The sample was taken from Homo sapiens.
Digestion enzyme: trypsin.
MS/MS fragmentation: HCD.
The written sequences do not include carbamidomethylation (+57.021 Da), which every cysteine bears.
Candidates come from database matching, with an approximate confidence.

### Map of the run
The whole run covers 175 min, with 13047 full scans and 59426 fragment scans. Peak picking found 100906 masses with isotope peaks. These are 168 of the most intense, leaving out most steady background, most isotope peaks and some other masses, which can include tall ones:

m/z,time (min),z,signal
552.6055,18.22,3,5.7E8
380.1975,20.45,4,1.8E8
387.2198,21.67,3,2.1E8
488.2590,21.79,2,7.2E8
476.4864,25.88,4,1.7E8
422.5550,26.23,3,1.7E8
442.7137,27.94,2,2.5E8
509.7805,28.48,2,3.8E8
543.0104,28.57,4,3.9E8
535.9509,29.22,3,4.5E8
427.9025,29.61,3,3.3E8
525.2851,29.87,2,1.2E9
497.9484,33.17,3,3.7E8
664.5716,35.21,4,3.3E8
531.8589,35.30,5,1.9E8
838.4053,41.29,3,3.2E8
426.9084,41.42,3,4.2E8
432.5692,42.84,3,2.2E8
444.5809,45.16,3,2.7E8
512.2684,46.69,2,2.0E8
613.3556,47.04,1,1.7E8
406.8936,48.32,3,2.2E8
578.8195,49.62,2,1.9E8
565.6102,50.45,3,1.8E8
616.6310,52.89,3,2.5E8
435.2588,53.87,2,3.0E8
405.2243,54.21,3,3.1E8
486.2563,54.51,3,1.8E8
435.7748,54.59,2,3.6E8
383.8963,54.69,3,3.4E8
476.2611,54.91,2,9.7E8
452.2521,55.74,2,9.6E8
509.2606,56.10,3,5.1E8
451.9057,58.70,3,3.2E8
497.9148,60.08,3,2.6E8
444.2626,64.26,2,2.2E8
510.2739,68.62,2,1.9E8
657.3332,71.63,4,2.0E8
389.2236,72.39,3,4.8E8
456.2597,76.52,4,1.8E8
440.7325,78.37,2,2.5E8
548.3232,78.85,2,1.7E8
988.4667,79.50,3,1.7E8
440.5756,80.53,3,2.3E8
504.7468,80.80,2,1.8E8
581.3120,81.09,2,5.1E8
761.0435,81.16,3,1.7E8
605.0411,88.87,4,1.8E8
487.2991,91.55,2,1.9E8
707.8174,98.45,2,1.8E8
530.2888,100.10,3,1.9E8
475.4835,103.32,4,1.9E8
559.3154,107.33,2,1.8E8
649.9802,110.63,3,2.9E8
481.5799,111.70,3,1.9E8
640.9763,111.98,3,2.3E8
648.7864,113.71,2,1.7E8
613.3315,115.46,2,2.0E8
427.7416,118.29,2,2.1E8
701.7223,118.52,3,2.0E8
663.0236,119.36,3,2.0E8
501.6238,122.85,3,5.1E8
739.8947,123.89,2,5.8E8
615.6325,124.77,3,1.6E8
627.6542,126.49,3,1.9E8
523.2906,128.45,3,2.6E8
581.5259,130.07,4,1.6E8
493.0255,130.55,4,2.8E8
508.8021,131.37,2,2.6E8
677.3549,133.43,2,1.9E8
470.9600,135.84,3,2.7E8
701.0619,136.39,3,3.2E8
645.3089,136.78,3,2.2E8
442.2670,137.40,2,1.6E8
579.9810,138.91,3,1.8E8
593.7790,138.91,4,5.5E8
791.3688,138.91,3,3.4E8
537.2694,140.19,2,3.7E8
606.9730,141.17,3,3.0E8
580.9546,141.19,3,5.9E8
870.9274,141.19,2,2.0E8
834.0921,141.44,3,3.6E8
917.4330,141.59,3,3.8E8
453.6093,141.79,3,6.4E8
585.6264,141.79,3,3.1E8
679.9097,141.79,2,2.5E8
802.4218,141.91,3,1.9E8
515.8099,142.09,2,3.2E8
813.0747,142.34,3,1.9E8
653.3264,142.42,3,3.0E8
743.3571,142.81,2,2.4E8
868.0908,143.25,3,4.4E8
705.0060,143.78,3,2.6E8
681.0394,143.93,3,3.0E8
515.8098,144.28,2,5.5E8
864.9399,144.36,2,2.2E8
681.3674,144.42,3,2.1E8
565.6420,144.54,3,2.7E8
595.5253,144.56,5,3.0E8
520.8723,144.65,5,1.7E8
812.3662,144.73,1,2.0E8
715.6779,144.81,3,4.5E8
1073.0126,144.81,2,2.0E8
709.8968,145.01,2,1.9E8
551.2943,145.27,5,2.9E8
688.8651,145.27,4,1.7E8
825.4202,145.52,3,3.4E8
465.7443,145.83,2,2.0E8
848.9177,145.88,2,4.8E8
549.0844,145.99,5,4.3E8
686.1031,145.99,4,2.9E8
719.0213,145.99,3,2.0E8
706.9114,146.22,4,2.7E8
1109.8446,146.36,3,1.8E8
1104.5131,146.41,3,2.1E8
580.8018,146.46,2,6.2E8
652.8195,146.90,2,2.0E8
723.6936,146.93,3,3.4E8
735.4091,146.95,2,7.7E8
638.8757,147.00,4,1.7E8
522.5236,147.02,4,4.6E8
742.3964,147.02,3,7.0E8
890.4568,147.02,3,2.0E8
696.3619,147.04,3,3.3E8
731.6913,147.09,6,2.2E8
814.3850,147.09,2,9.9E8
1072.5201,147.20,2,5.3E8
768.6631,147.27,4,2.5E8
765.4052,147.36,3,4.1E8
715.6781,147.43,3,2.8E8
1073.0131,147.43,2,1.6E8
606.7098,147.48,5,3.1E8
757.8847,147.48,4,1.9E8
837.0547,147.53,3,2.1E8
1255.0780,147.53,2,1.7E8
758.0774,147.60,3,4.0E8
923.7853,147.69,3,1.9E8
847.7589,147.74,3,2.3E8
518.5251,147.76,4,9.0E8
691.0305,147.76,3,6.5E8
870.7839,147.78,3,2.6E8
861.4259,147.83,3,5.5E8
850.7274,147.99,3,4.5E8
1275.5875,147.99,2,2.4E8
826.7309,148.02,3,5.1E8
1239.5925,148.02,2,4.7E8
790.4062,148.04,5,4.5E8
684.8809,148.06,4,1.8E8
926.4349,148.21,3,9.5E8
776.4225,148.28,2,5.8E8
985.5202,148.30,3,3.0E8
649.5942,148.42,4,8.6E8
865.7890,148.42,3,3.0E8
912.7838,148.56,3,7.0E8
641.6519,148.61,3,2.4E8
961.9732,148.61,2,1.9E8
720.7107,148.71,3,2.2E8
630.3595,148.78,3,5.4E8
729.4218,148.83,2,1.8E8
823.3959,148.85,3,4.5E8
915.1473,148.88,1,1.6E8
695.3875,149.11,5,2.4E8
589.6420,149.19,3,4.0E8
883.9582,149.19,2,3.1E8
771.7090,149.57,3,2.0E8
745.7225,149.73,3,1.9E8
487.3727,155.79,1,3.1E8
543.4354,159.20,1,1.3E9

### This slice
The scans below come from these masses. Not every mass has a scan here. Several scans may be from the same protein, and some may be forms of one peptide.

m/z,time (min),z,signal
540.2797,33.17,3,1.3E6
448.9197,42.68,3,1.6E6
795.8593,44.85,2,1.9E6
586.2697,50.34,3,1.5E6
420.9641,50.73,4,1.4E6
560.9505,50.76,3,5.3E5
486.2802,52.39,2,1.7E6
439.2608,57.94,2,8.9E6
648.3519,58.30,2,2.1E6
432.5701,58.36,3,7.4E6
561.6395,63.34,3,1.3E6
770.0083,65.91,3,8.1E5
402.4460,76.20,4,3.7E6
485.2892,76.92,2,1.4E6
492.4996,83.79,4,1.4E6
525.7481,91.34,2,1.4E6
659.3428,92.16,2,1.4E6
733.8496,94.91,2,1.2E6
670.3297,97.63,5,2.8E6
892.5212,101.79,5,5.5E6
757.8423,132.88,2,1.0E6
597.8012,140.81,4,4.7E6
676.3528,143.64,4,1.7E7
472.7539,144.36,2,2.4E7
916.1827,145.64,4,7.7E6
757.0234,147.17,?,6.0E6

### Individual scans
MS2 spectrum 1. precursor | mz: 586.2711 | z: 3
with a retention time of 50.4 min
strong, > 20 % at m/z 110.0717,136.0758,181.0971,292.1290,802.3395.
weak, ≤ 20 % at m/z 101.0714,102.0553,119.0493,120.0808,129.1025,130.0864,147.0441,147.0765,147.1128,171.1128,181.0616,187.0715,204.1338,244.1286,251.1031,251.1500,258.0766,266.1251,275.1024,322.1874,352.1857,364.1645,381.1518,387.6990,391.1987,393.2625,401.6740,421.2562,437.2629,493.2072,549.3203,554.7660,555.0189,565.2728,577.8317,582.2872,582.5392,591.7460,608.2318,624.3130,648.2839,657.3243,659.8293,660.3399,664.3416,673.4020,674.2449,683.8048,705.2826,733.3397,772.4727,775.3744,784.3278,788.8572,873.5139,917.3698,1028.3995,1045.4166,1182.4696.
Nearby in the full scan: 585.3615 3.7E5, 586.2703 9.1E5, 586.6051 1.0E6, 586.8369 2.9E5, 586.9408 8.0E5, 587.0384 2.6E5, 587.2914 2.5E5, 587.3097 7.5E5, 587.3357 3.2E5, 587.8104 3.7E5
What each peak is:
147.11: y1 +K
204.13: y2 +G
364.16: y3 +C
493.21: y4 +E
608.23: y5 +D
705.28: y6 +P
802.34: y7 +P
401.67: y7++
917.37: y8 +D
1045.42: y9 +Q
591.75: y10++ +H
648.28: y11++ +I
683.80: y12++ +A
733.34: y13++ +V
292.13: b2 +YQ
391.20: b3 +V
129.10: y1-H2O
130.09: y1-NH3
784.33: y7-H2O
1028.40: y9-NH3
788.86: y14-NH3++
275.10: b2-NH3
171.11: int(VA)
251.15: int(IH)
266.13: int(HQ)
322.19: int(AIH)
381.15: int(HQD)
421.26: int(VAIH)
101.07: imm(Q)
102.06: imm(E)
110.07: imm(H)
136.08: imm(Y)
Peptide matches:
1. YQVAIHQDPPDECGK: very high, 99%
Source protein: Isoform ATE1-2 of Arginyl-tRNA--protein transferase 1 (ATE1, O95260-2)

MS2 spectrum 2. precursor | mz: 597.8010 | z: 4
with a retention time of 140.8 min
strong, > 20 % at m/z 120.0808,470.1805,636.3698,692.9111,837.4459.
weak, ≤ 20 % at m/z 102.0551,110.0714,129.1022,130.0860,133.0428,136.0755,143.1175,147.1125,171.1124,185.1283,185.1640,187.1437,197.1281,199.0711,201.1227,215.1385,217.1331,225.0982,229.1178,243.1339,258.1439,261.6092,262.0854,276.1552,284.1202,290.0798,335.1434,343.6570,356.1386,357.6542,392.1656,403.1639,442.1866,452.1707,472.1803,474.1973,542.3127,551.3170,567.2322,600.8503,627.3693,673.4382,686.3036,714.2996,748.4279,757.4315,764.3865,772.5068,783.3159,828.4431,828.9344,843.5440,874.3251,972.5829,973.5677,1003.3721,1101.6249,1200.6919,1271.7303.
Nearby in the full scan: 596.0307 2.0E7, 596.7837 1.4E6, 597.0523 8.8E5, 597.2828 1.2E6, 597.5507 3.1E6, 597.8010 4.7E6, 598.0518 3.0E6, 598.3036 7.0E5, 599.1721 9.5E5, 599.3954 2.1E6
What each peak is:
147.11: y1 +K
276.16: y2 +E
673.44: y5 +RLK
772.51: y6 +V
843.54: y7 +A
972.58: y8 +E
1101.62: y9 +E
551.32: y9++
1200.69: y10 +V
600.85: y10++
1271.73: y11 +A
636.37: y11++
692.91: y12++ +I
757.43: y13++ +E
837.45: y14++ +C
225.10: b2 +HS
356.14: b3 +M
470.18: b4 +N
567.23: b5 +P
284.12: b5++
714.30: b6 +F
357.65: b6++
874.33: b7 +C
1003.37: b8 +E
129.10: y1-H2O
130.09: y1-NH3
258.14: y2-H2O
542.31: y9-H2O++
627.37: y11-H2O++
748.43: y13-H2O++
828.44: y14-H2O++
828.93: y14-NH3++
452.17: b4-H2O
442.19: a4
686.30: a6
143.12: int(AV-CO)
171.11: int(AV)
185.13: int(IA)
201.12: int(VE-CO)
215.14: int(EI-CO)
229.12: int(VE)
243.13: int(EI)
262.09: int(CE-CO)
290.08: int(CE)
403.16: int(CEI)
474.20: int(CEIA)
102.06: imm(E)
110.07: imm(H)
120.08: imm(F)
133.04: imm(C(cam))
Peptide matches:
1. HSMNPFCEIAVEEAVRLKEK picked at isotope +1: very high, 99%
Source protein: Electron transfer flavoprotein subunit beta (ETFB, P38117)

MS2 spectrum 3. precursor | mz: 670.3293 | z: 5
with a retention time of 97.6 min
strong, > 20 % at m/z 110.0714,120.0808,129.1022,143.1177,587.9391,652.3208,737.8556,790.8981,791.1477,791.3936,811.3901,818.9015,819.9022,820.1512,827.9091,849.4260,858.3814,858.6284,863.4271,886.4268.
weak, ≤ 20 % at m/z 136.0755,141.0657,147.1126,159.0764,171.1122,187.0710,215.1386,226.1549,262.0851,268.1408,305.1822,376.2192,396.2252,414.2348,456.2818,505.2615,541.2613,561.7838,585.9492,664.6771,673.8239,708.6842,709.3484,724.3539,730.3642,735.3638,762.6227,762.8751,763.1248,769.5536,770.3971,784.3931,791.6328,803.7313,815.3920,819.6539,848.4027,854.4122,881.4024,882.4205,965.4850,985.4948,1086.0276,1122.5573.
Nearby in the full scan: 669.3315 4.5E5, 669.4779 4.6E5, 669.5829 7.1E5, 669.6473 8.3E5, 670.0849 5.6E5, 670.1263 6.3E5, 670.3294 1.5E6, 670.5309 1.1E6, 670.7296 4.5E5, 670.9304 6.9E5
What each peak is:
147.11: y1 +K
305.18: y3 +SA
376.22: y4 +A
505.26: y5 +E
652.32: y6 +F
815.39: y7 +Y
886.43: y8 +A
985.49: y9 +V
1122.56: y10 +H
561.78: y10++
673.82: y12++ +SH
709.35: y13++ +A
737.86: y14++ +G
811.39: y15++ +F
541.26: y15+++
187.07: b2 +AD
784.39: b14++
827.91: b15++ +S
863.43: b16++ +A
129.10: y1-H2O
818.90: b15-H2O++
854.41: b16-H2O++
159.08: a2
143.12: int(VA-CO)
171.11: int(VA)
110.07: imm(H)
120.08: imm(F)
136.08: imm(Y)
Peptide matches:
1. ADLESQRQVPRSEASAFGASHHVAYFEASAK picked at isotope +1: very high, 99%
Source protein: Ras-related protein R-Ras (RRAS, P10301)

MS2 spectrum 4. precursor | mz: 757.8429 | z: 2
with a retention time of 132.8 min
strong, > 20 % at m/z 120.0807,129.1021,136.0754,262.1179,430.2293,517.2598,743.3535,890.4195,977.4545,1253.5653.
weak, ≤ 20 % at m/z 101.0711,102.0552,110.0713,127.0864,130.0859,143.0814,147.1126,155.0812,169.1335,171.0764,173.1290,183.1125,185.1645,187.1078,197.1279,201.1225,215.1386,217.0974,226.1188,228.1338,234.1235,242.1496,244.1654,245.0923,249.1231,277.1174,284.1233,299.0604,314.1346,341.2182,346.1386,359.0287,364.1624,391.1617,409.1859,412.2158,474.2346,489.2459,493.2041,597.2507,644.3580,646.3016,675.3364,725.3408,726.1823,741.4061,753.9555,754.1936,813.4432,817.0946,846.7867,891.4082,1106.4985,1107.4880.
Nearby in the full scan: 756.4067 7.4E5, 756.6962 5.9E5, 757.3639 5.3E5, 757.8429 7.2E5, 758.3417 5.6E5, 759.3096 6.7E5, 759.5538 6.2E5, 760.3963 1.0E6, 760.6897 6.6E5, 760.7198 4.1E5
What each peak is:
147.11: y1 +K
430.23: y4 +PGE
517.26: y5 +S
646.30: y6 +E
743.35: y7 +P
890.42: y8 +F
977.45: y9 +S
1106.50: y10 +E
1253.57: y11 +F
262.12: b2 +FN
409.19: b3 +F
129.10: y1-H2O
130.09: y1-NH3
412.22: y4-H2O
725.34: y7-H2O
245.09: b2-NH3
234.12: a2
127.09: int(PG-CO)
155.08: int(PG)
249.12: int(FE-CO)
277.12: int(FE)
284.12: int(PGE)
314.13: int(PES)
391.16: int(NFE)
597.25: int(PESPGE)
102.06: imm(E)
120.08: imm(F)
Peptide matches:
1. FNFESFPESPGEK: very high, 99%
Source protein: Trafficking protein particle complex subunit 9 (TRAPPC9, Q96Q05)

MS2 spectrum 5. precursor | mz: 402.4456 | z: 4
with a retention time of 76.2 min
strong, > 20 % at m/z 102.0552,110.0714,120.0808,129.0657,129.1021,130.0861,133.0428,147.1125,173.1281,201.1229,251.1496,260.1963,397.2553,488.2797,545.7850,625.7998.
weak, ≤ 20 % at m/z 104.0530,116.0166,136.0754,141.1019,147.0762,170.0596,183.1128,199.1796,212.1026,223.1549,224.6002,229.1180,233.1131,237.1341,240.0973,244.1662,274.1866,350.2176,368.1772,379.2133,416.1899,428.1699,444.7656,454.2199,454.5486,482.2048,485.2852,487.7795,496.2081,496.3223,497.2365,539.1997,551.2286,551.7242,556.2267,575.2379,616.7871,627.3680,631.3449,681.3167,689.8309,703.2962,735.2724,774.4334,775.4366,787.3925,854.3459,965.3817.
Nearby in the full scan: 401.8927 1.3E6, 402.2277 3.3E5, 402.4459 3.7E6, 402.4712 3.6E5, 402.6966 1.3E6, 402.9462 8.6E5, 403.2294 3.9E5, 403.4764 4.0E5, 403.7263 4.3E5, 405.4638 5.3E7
What each peak is:
147.11: y1 +K
260.20: y2 +L
397.26: y3 +H
496.32: y4 +V
627.37: y5 +M
787.39: y6 +C
545.79: y8++ +RF
625.80: y9++ +C
689.83: y10++ +Q
229.12: b2 +VE
556.23: b8++
129.10: y1-H2O
130.09: y1-NH3
681.32: y10-NH3++
201.12: a2
223.15: int(HL-CO)
237.13: int(VH)
251.15: int(HL)
350.22: int(VHL)
368.18: int(MVH)
102.06: imm(E)
104.05: imm(M)
110.07: imm(H)
120.08: imm(F)
133.04: imm(C(cam))
Peptide matches:
1. VEQCRFCMVHLK: very high, 99%
Source protein: Isoform 3 of Disks large-associated protein 1 (DLGAP1, O14490-3)

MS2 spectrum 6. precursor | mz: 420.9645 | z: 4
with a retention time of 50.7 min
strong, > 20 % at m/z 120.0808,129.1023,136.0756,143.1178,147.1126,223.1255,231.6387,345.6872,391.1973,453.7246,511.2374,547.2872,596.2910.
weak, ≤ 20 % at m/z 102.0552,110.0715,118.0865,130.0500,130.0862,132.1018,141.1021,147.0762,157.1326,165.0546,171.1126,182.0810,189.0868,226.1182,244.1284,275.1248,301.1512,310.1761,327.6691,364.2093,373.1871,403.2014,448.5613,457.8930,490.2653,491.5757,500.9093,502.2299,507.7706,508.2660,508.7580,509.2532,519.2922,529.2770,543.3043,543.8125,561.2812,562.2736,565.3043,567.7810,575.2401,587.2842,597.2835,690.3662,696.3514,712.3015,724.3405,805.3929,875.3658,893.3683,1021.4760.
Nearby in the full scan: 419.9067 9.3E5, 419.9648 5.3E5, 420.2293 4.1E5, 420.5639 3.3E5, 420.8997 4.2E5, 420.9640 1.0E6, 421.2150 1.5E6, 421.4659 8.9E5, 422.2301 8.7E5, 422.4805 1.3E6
What each peak is:
147.11: y1 +K
310.18: y2 +Y
690.37: y5 +SRH
345.69: y5++
805.39: y6 +D
403.20: y6++
453.72: y7++ +T
1021.48: y8 +D
511.24: y8++
567.78: y9++ +L
596.29: y10++ +G
244.13: b2 +KD
391.20: b3 +F
490.27: b4 +V
547.29: b5 +G
457.89: b12+++
129.10: y1-H2O
130.09: y1-NH3
147.08: y2-NH3++
502.23: y8-H2O++
587.28: y10-H2O++
226.12: b2-H2O
373.19: b3-H2O
529.28: b5-H2O
519.29: a5
143.12: int(GL-CO)
171.11: int(GL)
110.07: imm(H)
120.08: imm(F)
136.08: imm(Y)
Peptide matches:
1. KDFVGLDTDSRHYK: very high, 99%
Source protein: Trafficking protein particle complex subunit 9 (TRAPPC9, Q96Q05)

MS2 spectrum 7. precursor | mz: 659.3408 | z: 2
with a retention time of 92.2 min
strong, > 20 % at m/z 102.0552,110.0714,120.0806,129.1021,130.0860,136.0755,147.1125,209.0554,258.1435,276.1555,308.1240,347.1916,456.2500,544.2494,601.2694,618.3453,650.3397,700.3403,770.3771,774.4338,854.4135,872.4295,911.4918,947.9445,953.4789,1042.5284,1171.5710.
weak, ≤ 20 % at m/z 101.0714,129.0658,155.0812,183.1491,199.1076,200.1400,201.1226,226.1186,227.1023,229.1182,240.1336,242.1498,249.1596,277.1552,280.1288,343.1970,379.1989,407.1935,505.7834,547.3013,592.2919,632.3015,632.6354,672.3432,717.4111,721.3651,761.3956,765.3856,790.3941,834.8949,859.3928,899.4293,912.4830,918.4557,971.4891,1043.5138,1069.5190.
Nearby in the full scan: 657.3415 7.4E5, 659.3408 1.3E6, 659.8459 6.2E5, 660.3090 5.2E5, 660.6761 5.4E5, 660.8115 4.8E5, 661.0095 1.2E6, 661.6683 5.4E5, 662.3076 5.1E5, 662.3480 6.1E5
What each peak is:
147.11: y1 +K
276.16: y2 +E
347.19: y3 +A
547.30: y5 +TV
618.35: y6 +A
717.41: y7 +V
774.43: y8 +G
911.49: y9 +H
456.25: y9++
505.78: y10++ +V
209.06: b2 +E(na)G
308.12: b3 +V
407.19: b4 +V
544.25: b5 +H
601.27: b6 +G
700.34: b7 +V
872.43: b9 +AT
971.49: b10 +V
1042.53: b11 +A
1171.57: b12 +E
129.10: y1-H2O
130.09: y1-NH3
258.14: y2-H2O
854.41: b9-H2O
953.48: b10-H2O
280.13: a3
672.34: a7
650.34: prec-H2O++
201.12: int(TV)
343.20: int(ATVA)
102.06: imm(E)
110.07: imm(H)
Peptide matches:
1. EGVVHGVATVAEK plus a sodium ion in place of a proton (+21.982 Da), site not determined: high, 90%
Source protein: Alpha-synuclein (SNCA, P37840)

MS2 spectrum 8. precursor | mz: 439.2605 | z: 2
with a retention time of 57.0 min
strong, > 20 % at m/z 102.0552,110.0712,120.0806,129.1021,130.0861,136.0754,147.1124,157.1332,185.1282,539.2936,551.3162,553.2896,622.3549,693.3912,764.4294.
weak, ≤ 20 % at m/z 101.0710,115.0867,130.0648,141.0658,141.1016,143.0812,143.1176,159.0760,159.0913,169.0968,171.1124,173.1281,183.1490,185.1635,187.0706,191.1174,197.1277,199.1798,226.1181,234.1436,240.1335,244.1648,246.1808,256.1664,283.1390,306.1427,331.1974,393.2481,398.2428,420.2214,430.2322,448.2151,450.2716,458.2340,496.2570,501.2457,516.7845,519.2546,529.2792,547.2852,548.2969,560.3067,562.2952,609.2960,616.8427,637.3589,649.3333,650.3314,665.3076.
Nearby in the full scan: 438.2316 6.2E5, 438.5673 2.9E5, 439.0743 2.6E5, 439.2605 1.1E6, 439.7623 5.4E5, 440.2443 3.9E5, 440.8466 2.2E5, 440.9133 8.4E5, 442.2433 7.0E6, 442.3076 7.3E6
What each peak is:
147.11: y1 +K
246.18: y2 +V
393.25: y3 +F
450.27: y4 +G
551.32: y5 +T
622.35: y6 +A
693.39: y7 +A
764.43: y8 +A
185.13: b2 +IA
256.17: b3 +A
129.10: y1-H2O
130.09: y1-NH3
157.13: a2
115.09: int(AA-CO)
141.07: int(TG-H2O)
143.08: int(AA)
159.08: int(TG)
306.14: int(TGF)
120.08: imm(F)
Peptide matches:
1. IAAATGFVK: very high, 99%
Source protein: Alpha-synuclein (SNCA, P37840)

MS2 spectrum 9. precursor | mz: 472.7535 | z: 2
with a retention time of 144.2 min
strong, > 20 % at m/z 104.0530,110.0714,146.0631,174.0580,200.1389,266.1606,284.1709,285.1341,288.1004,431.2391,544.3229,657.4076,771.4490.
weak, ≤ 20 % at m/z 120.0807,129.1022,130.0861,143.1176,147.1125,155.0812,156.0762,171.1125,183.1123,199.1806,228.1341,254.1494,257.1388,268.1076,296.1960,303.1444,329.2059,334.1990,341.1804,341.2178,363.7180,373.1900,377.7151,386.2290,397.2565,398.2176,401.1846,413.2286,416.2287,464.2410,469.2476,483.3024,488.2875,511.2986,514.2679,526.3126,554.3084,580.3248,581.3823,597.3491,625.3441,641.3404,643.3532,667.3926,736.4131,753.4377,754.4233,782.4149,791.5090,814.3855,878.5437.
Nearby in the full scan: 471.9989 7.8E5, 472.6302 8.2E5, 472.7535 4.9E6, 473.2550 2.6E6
What each peak is:
147.11: y1 +K
284.17: y2 +H
431.24: y3 +F
544.32: y4 +I
657.41: y5 +L
329.21: y5++
771.45: y6 +N
386.23: y6++
174.06: b1 +(ac)-M
288.10: b2 +N
401.18: b3 +L
514.27: b4 +I
129.10: y1-H2O
130.09: y1-NH3
266.16: y2-H2O
413.23: y3-H2O
526.31: y4-H2O
754.42: y6-NH3
377.72: y6-NH3++
146.06: a1
373.19: a3
464.24: prec-NH3++
200.14: int(NL-CO)
228.13: int(NL)
257.14: int(FH-CO)
285.13: int(FH)
341.22: int(NLI)
398.22: int(IFH)
488.29: int(NLIF)
511.30: int(LIFH)
104.05: imm(M)
110.07: imm(H)
120.08: imm(F)
Peptide matches:
1. (ac)-MNLIFHK: very high, 99%
Source protein: Isoform 6 of Disks large-associated protein 1 (DLGAP1, O14490-6) (or a close relative)

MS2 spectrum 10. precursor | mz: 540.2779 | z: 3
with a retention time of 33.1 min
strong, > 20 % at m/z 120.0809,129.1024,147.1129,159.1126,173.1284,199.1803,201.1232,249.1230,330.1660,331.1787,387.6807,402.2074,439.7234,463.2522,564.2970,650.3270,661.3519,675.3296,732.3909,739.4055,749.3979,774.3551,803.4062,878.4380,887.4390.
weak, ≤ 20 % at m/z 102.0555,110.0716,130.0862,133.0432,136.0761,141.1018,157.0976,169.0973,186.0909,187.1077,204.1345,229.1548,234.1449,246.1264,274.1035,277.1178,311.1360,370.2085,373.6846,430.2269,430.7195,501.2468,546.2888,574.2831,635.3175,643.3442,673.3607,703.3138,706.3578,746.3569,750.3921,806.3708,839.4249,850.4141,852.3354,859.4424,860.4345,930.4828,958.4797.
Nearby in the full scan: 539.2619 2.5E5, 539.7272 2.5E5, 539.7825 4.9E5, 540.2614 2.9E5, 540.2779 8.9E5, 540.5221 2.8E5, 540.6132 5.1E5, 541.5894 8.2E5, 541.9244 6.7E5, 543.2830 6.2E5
What each peak is:
147.11: y1 +K
234.14: y2 +S
463.25: y4 +TQ
564.30: y5 +T
661.35: y6 +P
331.18: y6++
732.39: y7 +A
673.36: y13++
574.28: b5
703.31: b6 +E
774.36: b7 +A
387.68: b7++
887.44: b8 +L
958.48: b9 +A
129.10: y1-H2O
130.09: y1-NH3
546.29: y5-H2O
643.34: y6-H2O
133.04: a1
246.13: a2
675.33: a6
746.36: a7
859.44: a8
930.48: a9
102.06: imm(E)
Peptide matches:
1. CISRGEALAPTTQSK: very high, 99%
Source protein: WD repeat and FYVE domain-containing protein 3 (WDFY3, Q8IZQ1)

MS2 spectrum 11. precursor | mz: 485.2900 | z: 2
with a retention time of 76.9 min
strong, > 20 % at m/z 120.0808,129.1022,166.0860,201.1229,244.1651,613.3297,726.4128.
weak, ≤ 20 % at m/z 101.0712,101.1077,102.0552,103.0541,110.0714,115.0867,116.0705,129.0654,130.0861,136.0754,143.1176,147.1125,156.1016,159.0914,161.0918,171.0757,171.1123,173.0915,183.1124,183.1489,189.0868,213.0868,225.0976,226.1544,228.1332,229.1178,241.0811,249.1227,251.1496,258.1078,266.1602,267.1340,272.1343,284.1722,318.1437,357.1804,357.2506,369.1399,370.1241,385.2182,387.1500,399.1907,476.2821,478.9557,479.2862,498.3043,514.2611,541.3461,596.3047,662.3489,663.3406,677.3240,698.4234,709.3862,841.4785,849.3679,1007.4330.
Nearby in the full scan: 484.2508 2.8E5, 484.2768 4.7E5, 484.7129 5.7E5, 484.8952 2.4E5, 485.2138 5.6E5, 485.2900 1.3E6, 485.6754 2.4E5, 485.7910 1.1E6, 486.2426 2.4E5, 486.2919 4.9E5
What each peak is:
147.11: y1 +K
244.17: y2 +P
357.25: y3 +I
272.13: b2 +RD
385.22: b3 +I
498.30: b4 +I
613.33: b5 +D
726.41: b6 +I
129.10: y1-H2O
130.09: y1-NH3
226.15: y2-H2O
596.30: b5-NH3
709.39: b6-NH3
476.28: prec-H2O++
201.12: int(DI-CO)
229.12: int(DI)
101.11: imm(K)
Peptide matches:
1. RDIIDIPK: very high, 99%
Source protein: E3 ubiquitin-protein ligase RNF146 (RNF146, Q9NTX7)

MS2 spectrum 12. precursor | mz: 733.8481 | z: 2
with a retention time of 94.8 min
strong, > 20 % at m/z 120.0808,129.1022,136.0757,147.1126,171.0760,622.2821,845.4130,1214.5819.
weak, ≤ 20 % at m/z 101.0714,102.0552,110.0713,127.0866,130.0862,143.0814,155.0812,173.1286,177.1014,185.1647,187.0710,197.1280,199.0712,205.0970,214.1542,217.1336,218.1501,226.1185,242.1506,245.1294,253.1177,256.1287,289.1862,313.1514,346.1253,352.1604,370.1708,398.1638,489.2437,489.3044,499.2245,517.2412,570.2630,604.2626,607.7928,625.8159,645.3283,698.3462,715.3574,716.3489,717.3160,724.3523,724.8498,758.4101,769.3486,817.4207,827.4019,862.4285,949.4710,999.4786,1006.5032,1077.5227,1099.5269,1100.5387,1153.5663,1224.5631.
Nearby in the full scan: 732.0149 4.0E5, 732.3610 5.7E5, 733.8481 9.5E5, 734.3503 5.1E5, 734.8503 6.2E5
What each peak is:
253.12: y2 +FS
622.28: y7
769.35: y8 +F
698.35: b8
845.41: b9 +F
999.48: b11 +PG
1100.54: b12 +T
1214.58: b14 +GG
607.79: b14++
827.40: b9-H2O
817.42: a9
724.85: prec-H2O++
127.09: int(PG-CO)
155.08: int(PG)
177.10: int(GF-CO)
205.10: int(GF)
217.13: int(FP-CO)
226.12: int(PGA)
245.13: int(FP)
256.13: int(PGT)
313.15: int(PGTG)
370.17: int(PGTGG)
398.16: int(PGAGD)
517.24: int(PGTGGF)
120.08: imm(F)
Peptide matches:
1. KPGAGDTAFPGTGGFS: high, 90%
Source protein: RNA-binding protein 14 (RBM14, Q96PK6)

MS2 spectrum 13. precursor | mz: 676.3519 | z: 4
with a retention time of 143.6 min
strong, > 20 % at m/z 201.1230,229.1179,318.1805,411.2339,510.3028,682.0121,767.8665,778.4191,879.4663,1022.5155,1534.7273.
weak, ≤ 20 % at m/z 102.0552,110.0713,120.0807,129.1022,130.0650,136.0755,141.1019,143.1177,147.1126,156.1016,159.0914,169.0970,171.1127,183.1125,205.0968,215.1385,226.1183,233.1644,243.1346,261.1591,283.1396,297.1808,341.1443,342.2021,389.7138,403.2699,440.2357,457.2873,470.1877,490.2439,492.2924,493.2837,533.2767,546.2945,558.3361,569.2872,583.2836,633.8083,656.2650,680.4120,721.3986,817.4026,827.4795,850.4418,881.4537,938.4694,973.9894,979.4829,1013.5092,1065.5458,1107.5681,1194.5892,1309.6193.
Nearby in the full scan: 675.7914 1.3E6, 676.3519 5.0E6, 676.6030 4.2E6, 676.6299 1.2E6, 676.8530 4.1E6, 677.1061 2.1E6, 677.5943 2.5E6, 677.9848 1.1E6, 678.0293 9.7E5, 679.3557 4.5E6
What each peak is:
147.11: y1 +K
457.29: y4 +PRG
558.34: y5 +T
721.40: y6 +Y
778.42: y7 +G
389.71: y7++
879.47: y8 +T
440.24: y8++
1065.55: y9 +W
533.28: y9++
1194.59: y10 +E
1309.62: y11 +D
1534.73: y13 +PQ
767.87: y13++
817.40: y14++ +V
881.45: y15++ +K
938.47: y16++ +N
973.99: y17++ +A
1022.52: y18++ +P
682.01: y18+++
1107.57: y20++ +GI
229.12: b2 +DI
342.20: b3 +L
546.29: b5 +FG
129.10: y1-H2O
1013.51: y18-H2O++
201.12: a2
141.10: int(PA-CO)
143.12: int(GI-CO)
169.10: int(PA)
171.11: int(GI)
205.10: int(FG)
226.12: int(PQ)
233.16: int(LF-CO)
261.16: int(LF)
283.14: int(PAN)
318.18: int(LFG)
341.14: int(PQD)
411.23: int(PANK)
470.19: int(PQDE)
510.30: int(PANKV)
656.27: int(PQDEW)
102.06: imm(E)
120.08: imm(F)
136.08: imm(Y)
159.09: imm(W)
Peptide matches:
1. DILFGIPANKVPQDEWTGYTPRGK: very high, 99%
Source protein: Isoform 6 of Disks large-associated protein 1 (DLGAP1, O14490-6) (or a close relative)

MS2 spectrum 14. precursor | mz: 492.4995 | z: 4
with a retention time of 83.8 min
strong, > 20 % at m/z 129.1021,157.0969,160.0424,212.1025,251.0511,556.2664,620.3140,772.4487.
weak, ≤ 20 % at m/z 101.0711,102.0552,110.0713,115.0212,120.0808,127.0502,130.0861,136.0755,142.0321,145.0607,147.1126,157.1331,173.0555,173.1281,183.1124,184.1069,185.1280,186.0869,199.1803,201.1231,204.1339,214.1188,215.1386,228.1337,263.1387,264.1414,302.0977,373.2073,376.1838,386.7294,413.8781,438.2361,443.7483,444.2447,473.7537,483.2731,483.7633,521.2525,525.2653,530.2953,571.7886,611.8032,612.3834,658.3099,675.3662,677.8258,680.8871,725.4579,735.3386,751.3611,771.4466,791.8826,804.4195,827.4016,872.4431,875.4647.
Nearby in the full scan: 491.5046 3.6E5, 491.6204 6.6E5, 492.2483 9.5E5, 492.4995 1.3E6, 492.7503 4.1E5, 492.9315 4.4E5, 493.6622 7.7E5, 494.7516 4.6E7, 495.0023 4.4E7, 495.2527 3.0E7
What each peak is:
147.11: y1 +K
571.79: y8++
620.31: y9++ +P
413.88: y9+++
677.83: y10++ +D
735.34: y11++ +D
791.88: y12++ +L
827.40: y13++ +A
157.10: b2 +GV
214.12: b3 +G
130.09: y1-NH3
611.80: y9-NH3++
129.10: a2
228.13: int(GVA)
102.06: imm(E)
136.08: imm(Y)
Peptide matches:
1. GVGVALDDPYENYRRNK picked at isotope +1: very high, 99%
Source protein: Calcium homeostasis endoplasmic reticulum protein (CHERP, Q8IWX8)

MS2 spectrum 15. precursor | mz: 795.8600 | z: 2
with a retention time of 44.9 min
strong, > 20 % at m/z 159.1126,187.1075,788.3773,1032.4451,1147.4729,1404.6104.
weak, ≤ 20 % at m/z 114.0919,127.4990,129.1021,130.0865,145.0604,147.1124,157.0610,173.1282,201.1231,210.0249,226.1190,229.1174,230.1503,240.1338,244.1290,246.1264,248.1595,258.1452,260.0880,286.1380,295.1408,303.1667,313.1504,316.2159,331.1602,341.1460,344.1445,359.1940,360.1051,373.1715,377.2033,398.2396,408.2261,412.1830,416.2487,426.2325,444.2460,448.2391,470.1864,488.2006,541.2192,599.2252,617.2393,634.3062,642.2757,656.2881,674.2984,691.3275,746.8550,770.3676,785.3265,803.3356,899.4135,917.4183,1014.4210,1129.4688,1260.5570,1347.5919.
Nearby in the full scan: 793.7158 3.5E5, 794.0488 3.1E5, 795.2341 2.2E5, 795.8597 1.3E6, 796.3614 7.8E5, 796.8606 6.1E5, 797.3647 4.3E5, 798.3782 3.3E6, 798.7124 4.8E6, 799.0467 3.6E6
What each peak is: no ion series assigned
Peptide matches: unassigned

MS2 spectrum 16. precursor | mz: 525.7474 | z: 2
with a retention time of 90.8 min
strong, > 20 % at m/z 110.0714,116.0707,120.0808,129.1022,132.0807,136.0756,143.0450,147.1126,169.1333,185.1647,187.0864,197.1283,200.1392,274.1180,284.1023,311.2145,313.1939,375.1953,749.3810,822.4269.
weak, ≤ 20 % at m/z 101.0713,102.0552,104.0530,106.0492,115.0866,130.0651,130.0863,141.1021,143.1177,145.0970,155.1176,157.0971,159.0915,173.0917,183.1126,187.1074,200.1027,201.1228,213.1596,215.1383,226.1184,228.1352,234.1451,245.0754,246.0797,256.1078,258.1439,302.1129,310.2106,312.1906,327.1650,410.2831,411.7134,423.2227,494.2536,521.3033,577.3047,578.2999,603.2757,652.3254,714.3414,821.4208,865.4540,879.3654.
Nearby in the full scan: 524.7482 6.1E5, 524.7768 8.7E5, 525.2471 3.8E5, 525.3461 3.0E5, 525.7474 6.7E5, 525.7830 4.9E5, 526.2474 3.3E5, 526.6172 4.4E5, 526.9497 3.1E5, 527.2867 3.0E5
What each peak is:
147.11: y1 +K
423.22: y3 +FE
652.33: y5 +QT
749.38: y6 +P
375.20: y6++
302.11: b2 +DW
129.10: y1-H2O
130.09: y1-NH3
258.14: y2-H2O
284.10: b2-H2O
274.12: a2
327.17: int(PQT)
603.28: int(PQTFE)
101.07: imm(Q)
102.06: imm(E)
120.08: imm(F)
159.09: imm(W)
Peptide matches:
1. DWPQTFEK: high, 90%
Source protein: Trafficking protein particle complex subunit 9 (TRAPPC9, Q96Q05)

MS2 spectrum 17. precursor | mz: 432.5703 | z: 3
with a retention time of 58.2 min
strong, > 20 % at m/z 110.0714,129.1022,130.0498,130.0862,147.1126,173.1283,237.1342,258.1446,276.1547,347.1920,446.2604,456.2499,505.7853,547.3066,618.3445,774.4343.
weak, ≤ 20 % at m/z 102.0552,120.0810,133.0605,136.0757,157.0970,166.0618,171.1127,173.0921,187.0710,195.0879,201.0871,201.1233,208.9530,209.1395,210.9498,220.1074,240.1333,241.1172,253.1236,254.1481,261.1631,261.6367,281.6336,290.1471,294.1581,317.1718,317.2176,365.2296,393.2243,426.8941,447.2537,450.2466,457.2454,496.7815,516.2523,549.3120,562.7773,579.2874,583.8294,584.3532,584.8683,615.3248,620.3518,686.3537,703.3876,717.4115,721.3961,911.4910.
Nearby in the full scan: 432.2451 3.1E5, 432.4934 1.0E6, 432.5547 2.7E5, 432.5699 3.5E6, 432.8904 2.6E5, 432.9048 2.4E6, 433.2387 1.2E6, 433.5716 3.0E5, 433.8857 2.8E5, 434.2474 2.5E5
Against scan 7, this peptide measures about 21.98 Da lighter. Recurring here: scan 7's y3, y5, y6, y7, y8, y9, y9++ and y10++. Moved by the same mass: scan 7's b2 to 187.07, b6 to 579.29.
What each peak is:
147.11: y1 +K
276.15: y2 +E
347.19: y3 +A
446.26: y4 +V
547.31: y5 +T
618.34: y6 +A
717.41: y7 +V
774.43: y8 +G
911.49: y9 +H
456.25: y9++
505.79: y10++ +V
583.83: y12++ +GV
187.07: b2 +EG
261.64: b5++ +VVH
579.29: b6 +G
290.15: b6++
129.10: y1-H2O
130.09: y1-NH3
496.78: y10-H2O++
102.06: a1
258.14: a3
426.89: prec-NH3+++
157.10: int(GV)
171.11: int(VA)
173.09: int(AT)
173.13: int(TV-CO)
195.09: int(HG)
201.09: int(AE)
201.12: int(TV)
209.14: int(VH-CO)
237.13: int(VH)
294.16: int(VHG)
393.22: int(GVVH)
110.07: imm(H)
Peptide matches:
1. EGVVHGVATVAEK: very high, 99%
Source protein: Alpha-synuclein (SNCA, P37840)

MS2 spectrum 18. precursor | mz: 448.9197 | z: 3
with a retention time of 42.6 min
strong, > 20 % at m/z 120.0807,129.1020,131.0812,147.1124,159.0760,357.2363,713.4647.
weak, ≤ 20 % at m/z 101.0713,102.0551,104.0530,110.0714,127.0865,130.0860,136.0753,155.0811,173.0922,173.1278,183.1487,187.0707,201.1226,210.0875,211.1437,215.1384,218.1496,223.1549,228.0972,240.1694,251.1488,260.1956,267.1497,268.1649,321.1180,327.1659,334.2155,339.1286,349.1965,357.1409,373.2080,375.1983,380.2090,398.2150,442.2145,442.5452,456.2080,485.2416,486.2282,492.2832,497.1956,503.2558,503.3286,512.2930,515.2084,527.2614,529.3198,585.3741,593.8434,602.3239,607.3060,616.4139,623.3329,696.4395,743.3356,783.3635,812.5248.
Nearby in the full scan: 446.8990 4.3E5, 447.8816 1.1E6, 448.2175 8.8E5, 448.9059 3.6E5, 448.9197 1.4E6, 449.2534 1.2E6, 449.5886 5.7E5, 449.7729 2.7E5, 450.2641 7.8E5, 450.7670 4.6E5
What each peak is:
147.11: y1 +K
503.33: y4 +TRV
616.41: y5 +L
713.46: y6 +P
357.24: y6++
529.32: y10++
593.84: y11++ +E
159.08: b2 +SA
129.10: y1-H2O
130.09: y1-NH3
696.44: y6-NH3
515.21: b6-H2O
131.08: a2
173.13: int(TV-CO)
183.15: int(PL-CO)
187.07: int(EG)
201.12: int(TV)
211.14: int(PL)
215.14: int(LT)
102.06: imm(E)
Peptide matches:
1. SAEGSTVPLTRVK: very high, 99%
Source protein: WD repeat and FYVE domain-containing protein 3 (WDFY3, Q8IZQ1)

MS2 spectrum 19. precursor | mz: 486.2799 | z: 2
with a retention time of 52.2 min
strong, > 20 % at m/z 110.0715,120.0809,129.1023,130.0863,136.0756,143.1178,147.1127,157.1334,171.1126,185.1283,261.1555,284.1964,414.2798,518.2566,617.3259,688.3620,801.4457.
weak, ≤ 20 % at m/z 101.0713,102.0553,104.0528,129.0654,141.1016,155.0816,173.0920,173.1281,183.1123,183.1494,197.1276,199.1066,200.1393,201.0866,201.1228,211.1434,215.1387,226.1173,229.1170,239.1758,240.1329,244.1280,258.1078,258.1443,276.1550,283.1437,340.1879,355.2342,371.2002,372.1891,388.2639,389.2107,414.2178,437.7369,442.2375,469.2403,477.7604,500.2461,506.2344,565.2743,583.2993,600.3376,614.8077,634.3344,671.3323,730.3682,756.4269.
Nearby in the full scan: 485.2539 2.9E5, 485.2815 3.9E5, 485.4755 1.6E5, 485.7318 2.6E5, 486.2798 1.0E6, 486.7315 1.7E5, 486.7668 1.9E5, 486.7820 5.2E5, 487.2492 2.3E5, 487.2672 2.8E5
What each peak is:
147.11: y1 +K
261.16: y2 +N
389.21: y3 +Q
518.26: y4 +E
617.33: y5 +V
688.36: y6 +A
801.45: y7 +L
171.11: b2 +GI
284.20: b3 +L
355.23: b4 +A
129.10: y1-H2O
130.09: y1-NH3
244.13: y2-NH3
372.19: y3-NH3
500.25: y4-H2O
671.33: y6-NH3
143.12: a2
157.13: int(LA-CO)
185.13: int(LA)
201.12: int(VE-CO)
229.12: int(VE)
258.11: int(EQ)
101.07: imm(Q)
102.06: imm(E)
Peptide matches:
1. GILAVEQNK: very high, 99%
Source protein: WD repeat and FYVE domain-containing protein 3 (WDFY3, Q8IZQ1)

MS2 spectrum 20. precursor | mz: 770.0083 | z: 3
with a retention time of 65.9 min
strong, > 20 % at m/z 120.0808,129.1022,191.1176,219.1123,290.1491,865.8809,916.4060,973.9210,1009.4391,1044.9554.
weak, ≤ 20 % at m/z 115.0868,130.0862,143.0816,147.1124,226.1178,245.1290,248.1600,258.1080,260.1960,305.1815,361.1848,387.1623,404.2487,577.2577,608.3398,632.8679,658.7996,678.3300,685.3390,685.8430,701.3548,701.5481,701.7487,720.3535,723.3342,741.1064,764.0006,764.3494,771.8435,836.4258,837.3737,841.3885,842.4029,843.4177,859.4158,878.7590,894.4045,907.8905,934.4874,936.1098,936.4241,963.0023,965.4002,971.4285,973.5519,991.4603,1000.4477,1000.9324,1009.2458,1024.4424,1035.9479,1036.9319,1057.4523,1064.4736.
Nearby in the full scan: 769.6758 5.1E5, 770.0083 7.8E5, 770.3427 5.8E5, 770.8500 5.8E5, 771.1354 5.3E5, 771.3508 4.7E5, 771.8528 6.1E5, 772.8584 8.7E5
What each peak is:
147.11: y1 +K
248.16: y2 +T
305.18: y3 +G
404.25: y4 +V
678.33: y6 +CN
841.39: y7 +Y
1057.45: y9 +SE
771.84: y13++
837.37: y14++ +M
865.88: y15++ +G
916.41: y16++ +T
973.92: y17++ +D
1009.44: y18++ +A
1044.96: y19++ +A
219.11: b2 +AF
290.15: b3 +A
361.18: b4 +A
577.26: b6 +DT
129.10: y1-H2O
130.09: y1-NH3
907.89: y16-NH3++
965.40: y17-NH3++
1000.93: y18-NH3++
1035.95: y19-H2O++
191.12: a2
764.00: prec-NH3+++
115.09: int(AA-CO)
143.08: int(AA)
258.11: int(AAD)
120.08: imm(F)
Peptide matches:
1. AFAADTGMNRSQSEYCNVGTK picked at isotope +1: very high, 99%
Source protein: WD repeat and FYVE domain-containing protein 3 (WDFY3, Q8IZQ1)

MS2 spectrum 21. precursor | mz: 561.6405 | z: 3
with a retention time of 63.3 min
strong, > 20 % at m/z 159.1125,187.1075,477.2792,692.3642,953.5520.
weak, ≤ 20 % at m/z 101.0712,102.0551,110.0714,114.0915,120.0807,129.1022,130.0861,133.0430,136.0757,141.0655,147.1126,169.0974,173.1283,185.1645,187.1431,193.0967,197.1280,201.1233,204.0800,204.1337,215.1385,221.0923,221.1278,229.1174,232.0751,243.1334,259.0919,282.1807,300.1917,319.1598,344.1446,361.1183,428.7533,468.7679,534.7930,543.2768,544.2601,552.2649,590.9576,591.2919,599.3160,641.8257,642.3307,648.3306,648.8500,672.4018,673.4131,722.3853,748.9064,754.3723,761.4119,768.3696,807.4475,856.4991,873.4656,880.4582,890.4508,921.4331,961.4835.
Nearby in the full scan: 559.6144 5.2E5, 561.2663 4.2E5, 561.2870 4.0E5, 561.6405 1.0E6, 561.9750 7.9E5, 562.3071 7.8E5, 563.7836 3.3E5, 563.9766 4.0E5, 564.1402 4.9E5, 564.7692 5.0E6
What each peak is:
147.11: y1 +K
856.50: y8
428.75: y8++
953.55: y9 +P
477.28: y9++
534.79: y10++ +D
599.32: y11++ +E
648.85: y12++ +V
692.36: y13++ +S
748.91: y14++ +I
187.11: b2 +SV
300.19: b3 +I
129.10: y1-H2O
130.09: y1-NH3
468.77: y9-NH3++
169.10: b2-H2O
282.18: b3-H2O
159.11: a2
173.13: int(IS-CO)
201.12: int(IS)
229.12: int(VE)
344.14: int(VED)
101.07: imm(Q)
102.06: imm(E)
Peptide matches:
1. SVISVEDPPQRTAGVK: very high, 99%
Source protein: Electron transfer flavoprotein subunit beta (ETFB, P38117)

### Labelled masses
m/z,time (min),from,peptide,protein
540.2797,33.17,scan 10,CISRGEALAPTTQSK,WDFY3
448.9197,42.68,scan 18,SAEGSTVPLTRVK,WDFY3
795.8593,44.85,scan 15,unassigned,-
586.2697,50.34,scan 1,YQVAIHQDPPDECGK,ATE1
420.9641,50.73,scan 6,KDFVGLDTDSRHYK,TRAPPC9
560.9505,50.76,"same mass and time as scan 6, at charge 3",KDFVGLDTDSRHYK,TRAPPC9
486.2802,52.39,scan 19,GILAVEQNK,WDFY3
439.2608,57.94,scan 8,IAAATGFVK,SNCA
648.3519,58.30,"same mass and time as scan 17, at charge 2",EGVVHGVATVAEK,SNCA
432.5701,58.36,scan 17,EGVVHGVATVAEK,SNCA
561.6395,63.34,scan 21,SVISVEDPPQRTAGVK,ETFB
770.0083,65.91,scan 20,AFAADTGMNRSQSEYCNVGTK picked at isotope +1,WDFY3
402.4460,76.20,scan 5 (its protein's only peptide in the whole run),VEQCRFCMVHLK,DLGAP1 (rests on one peptide)
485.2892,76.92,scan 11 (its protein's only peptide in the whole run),RDIIDIPK,RNF146 (rests on one peptide)
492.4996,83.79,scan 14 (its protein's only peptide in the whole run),GVGVALDDPYENYRRNK picked at isotope +1,CHERP (rests on one peptide)
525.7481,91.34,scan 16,DWPQTFEK,TRAPPC9
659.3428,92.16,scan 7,"EGVVHGVATVAEK and a sodium ion in place of a proton (+21.982 Da), position not fixed by the fragments",SNCA
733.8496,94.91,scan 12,KPGAGDTAFPGTGGFS,RBM14
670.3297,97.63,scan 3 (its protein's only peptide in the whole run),ADLESQRQVPRSEASAFGASHHVAYFEASAK picked at isotope +1,RRAS (rests on one peptide)
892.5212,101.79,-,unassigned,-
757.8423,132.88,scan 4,FNFESFPESPGEK,TRAPPC9
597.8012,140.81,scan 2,HSMNPFCEIAVEEAVRLKEK picked at isotope +1,ETFB
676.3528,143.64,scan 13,DILFGIPANKVPQDEWTGYTPRGK,DLGAP1 (or a close relative)
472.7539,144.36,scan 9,(ac)-MNLIFHK,DLGAP1 (or a close relative)
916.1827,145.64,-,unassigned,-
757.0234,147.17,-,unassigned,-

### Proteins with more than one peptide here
- Scans 2 and 21: 2 peptides of Electron transfer flavoprotein subunit beta (ETFB, P38117). These scans cover residues 36-55 and 223-238 of its 255 residues.
- Scans 4, 6 and 16: 3 peptides of Trafficking protein particle complex subunit 9 (TRAPPC9, Q96Q05). These scans cover residues 91-98, 185-198 and 945-957 of its 1148 residues.
- Scans 7, 8 and 17: 2 peptides of Alpha-synuclein (SNCA, P37840). These scans cover residues 46-58 and 88-96 of its 140 residues.
- Scans 9 and 13: 2 peptides of Isoform 6 of Disks large-associated protein 1 (DLGAP1, O14490-6). These scans cover residues 1-31 of its 685 residues. Each could also come from a close relative.
- Scans 10, 18, 19 and 20: 4 peptides of WD repeat and FYVE domain-containing protein 3 (WDFY3, Q8IZQ1). These scans cover residues 1011-1023, 1930-1950, 2258-2272 and 3031-3039 of its 3526 residues.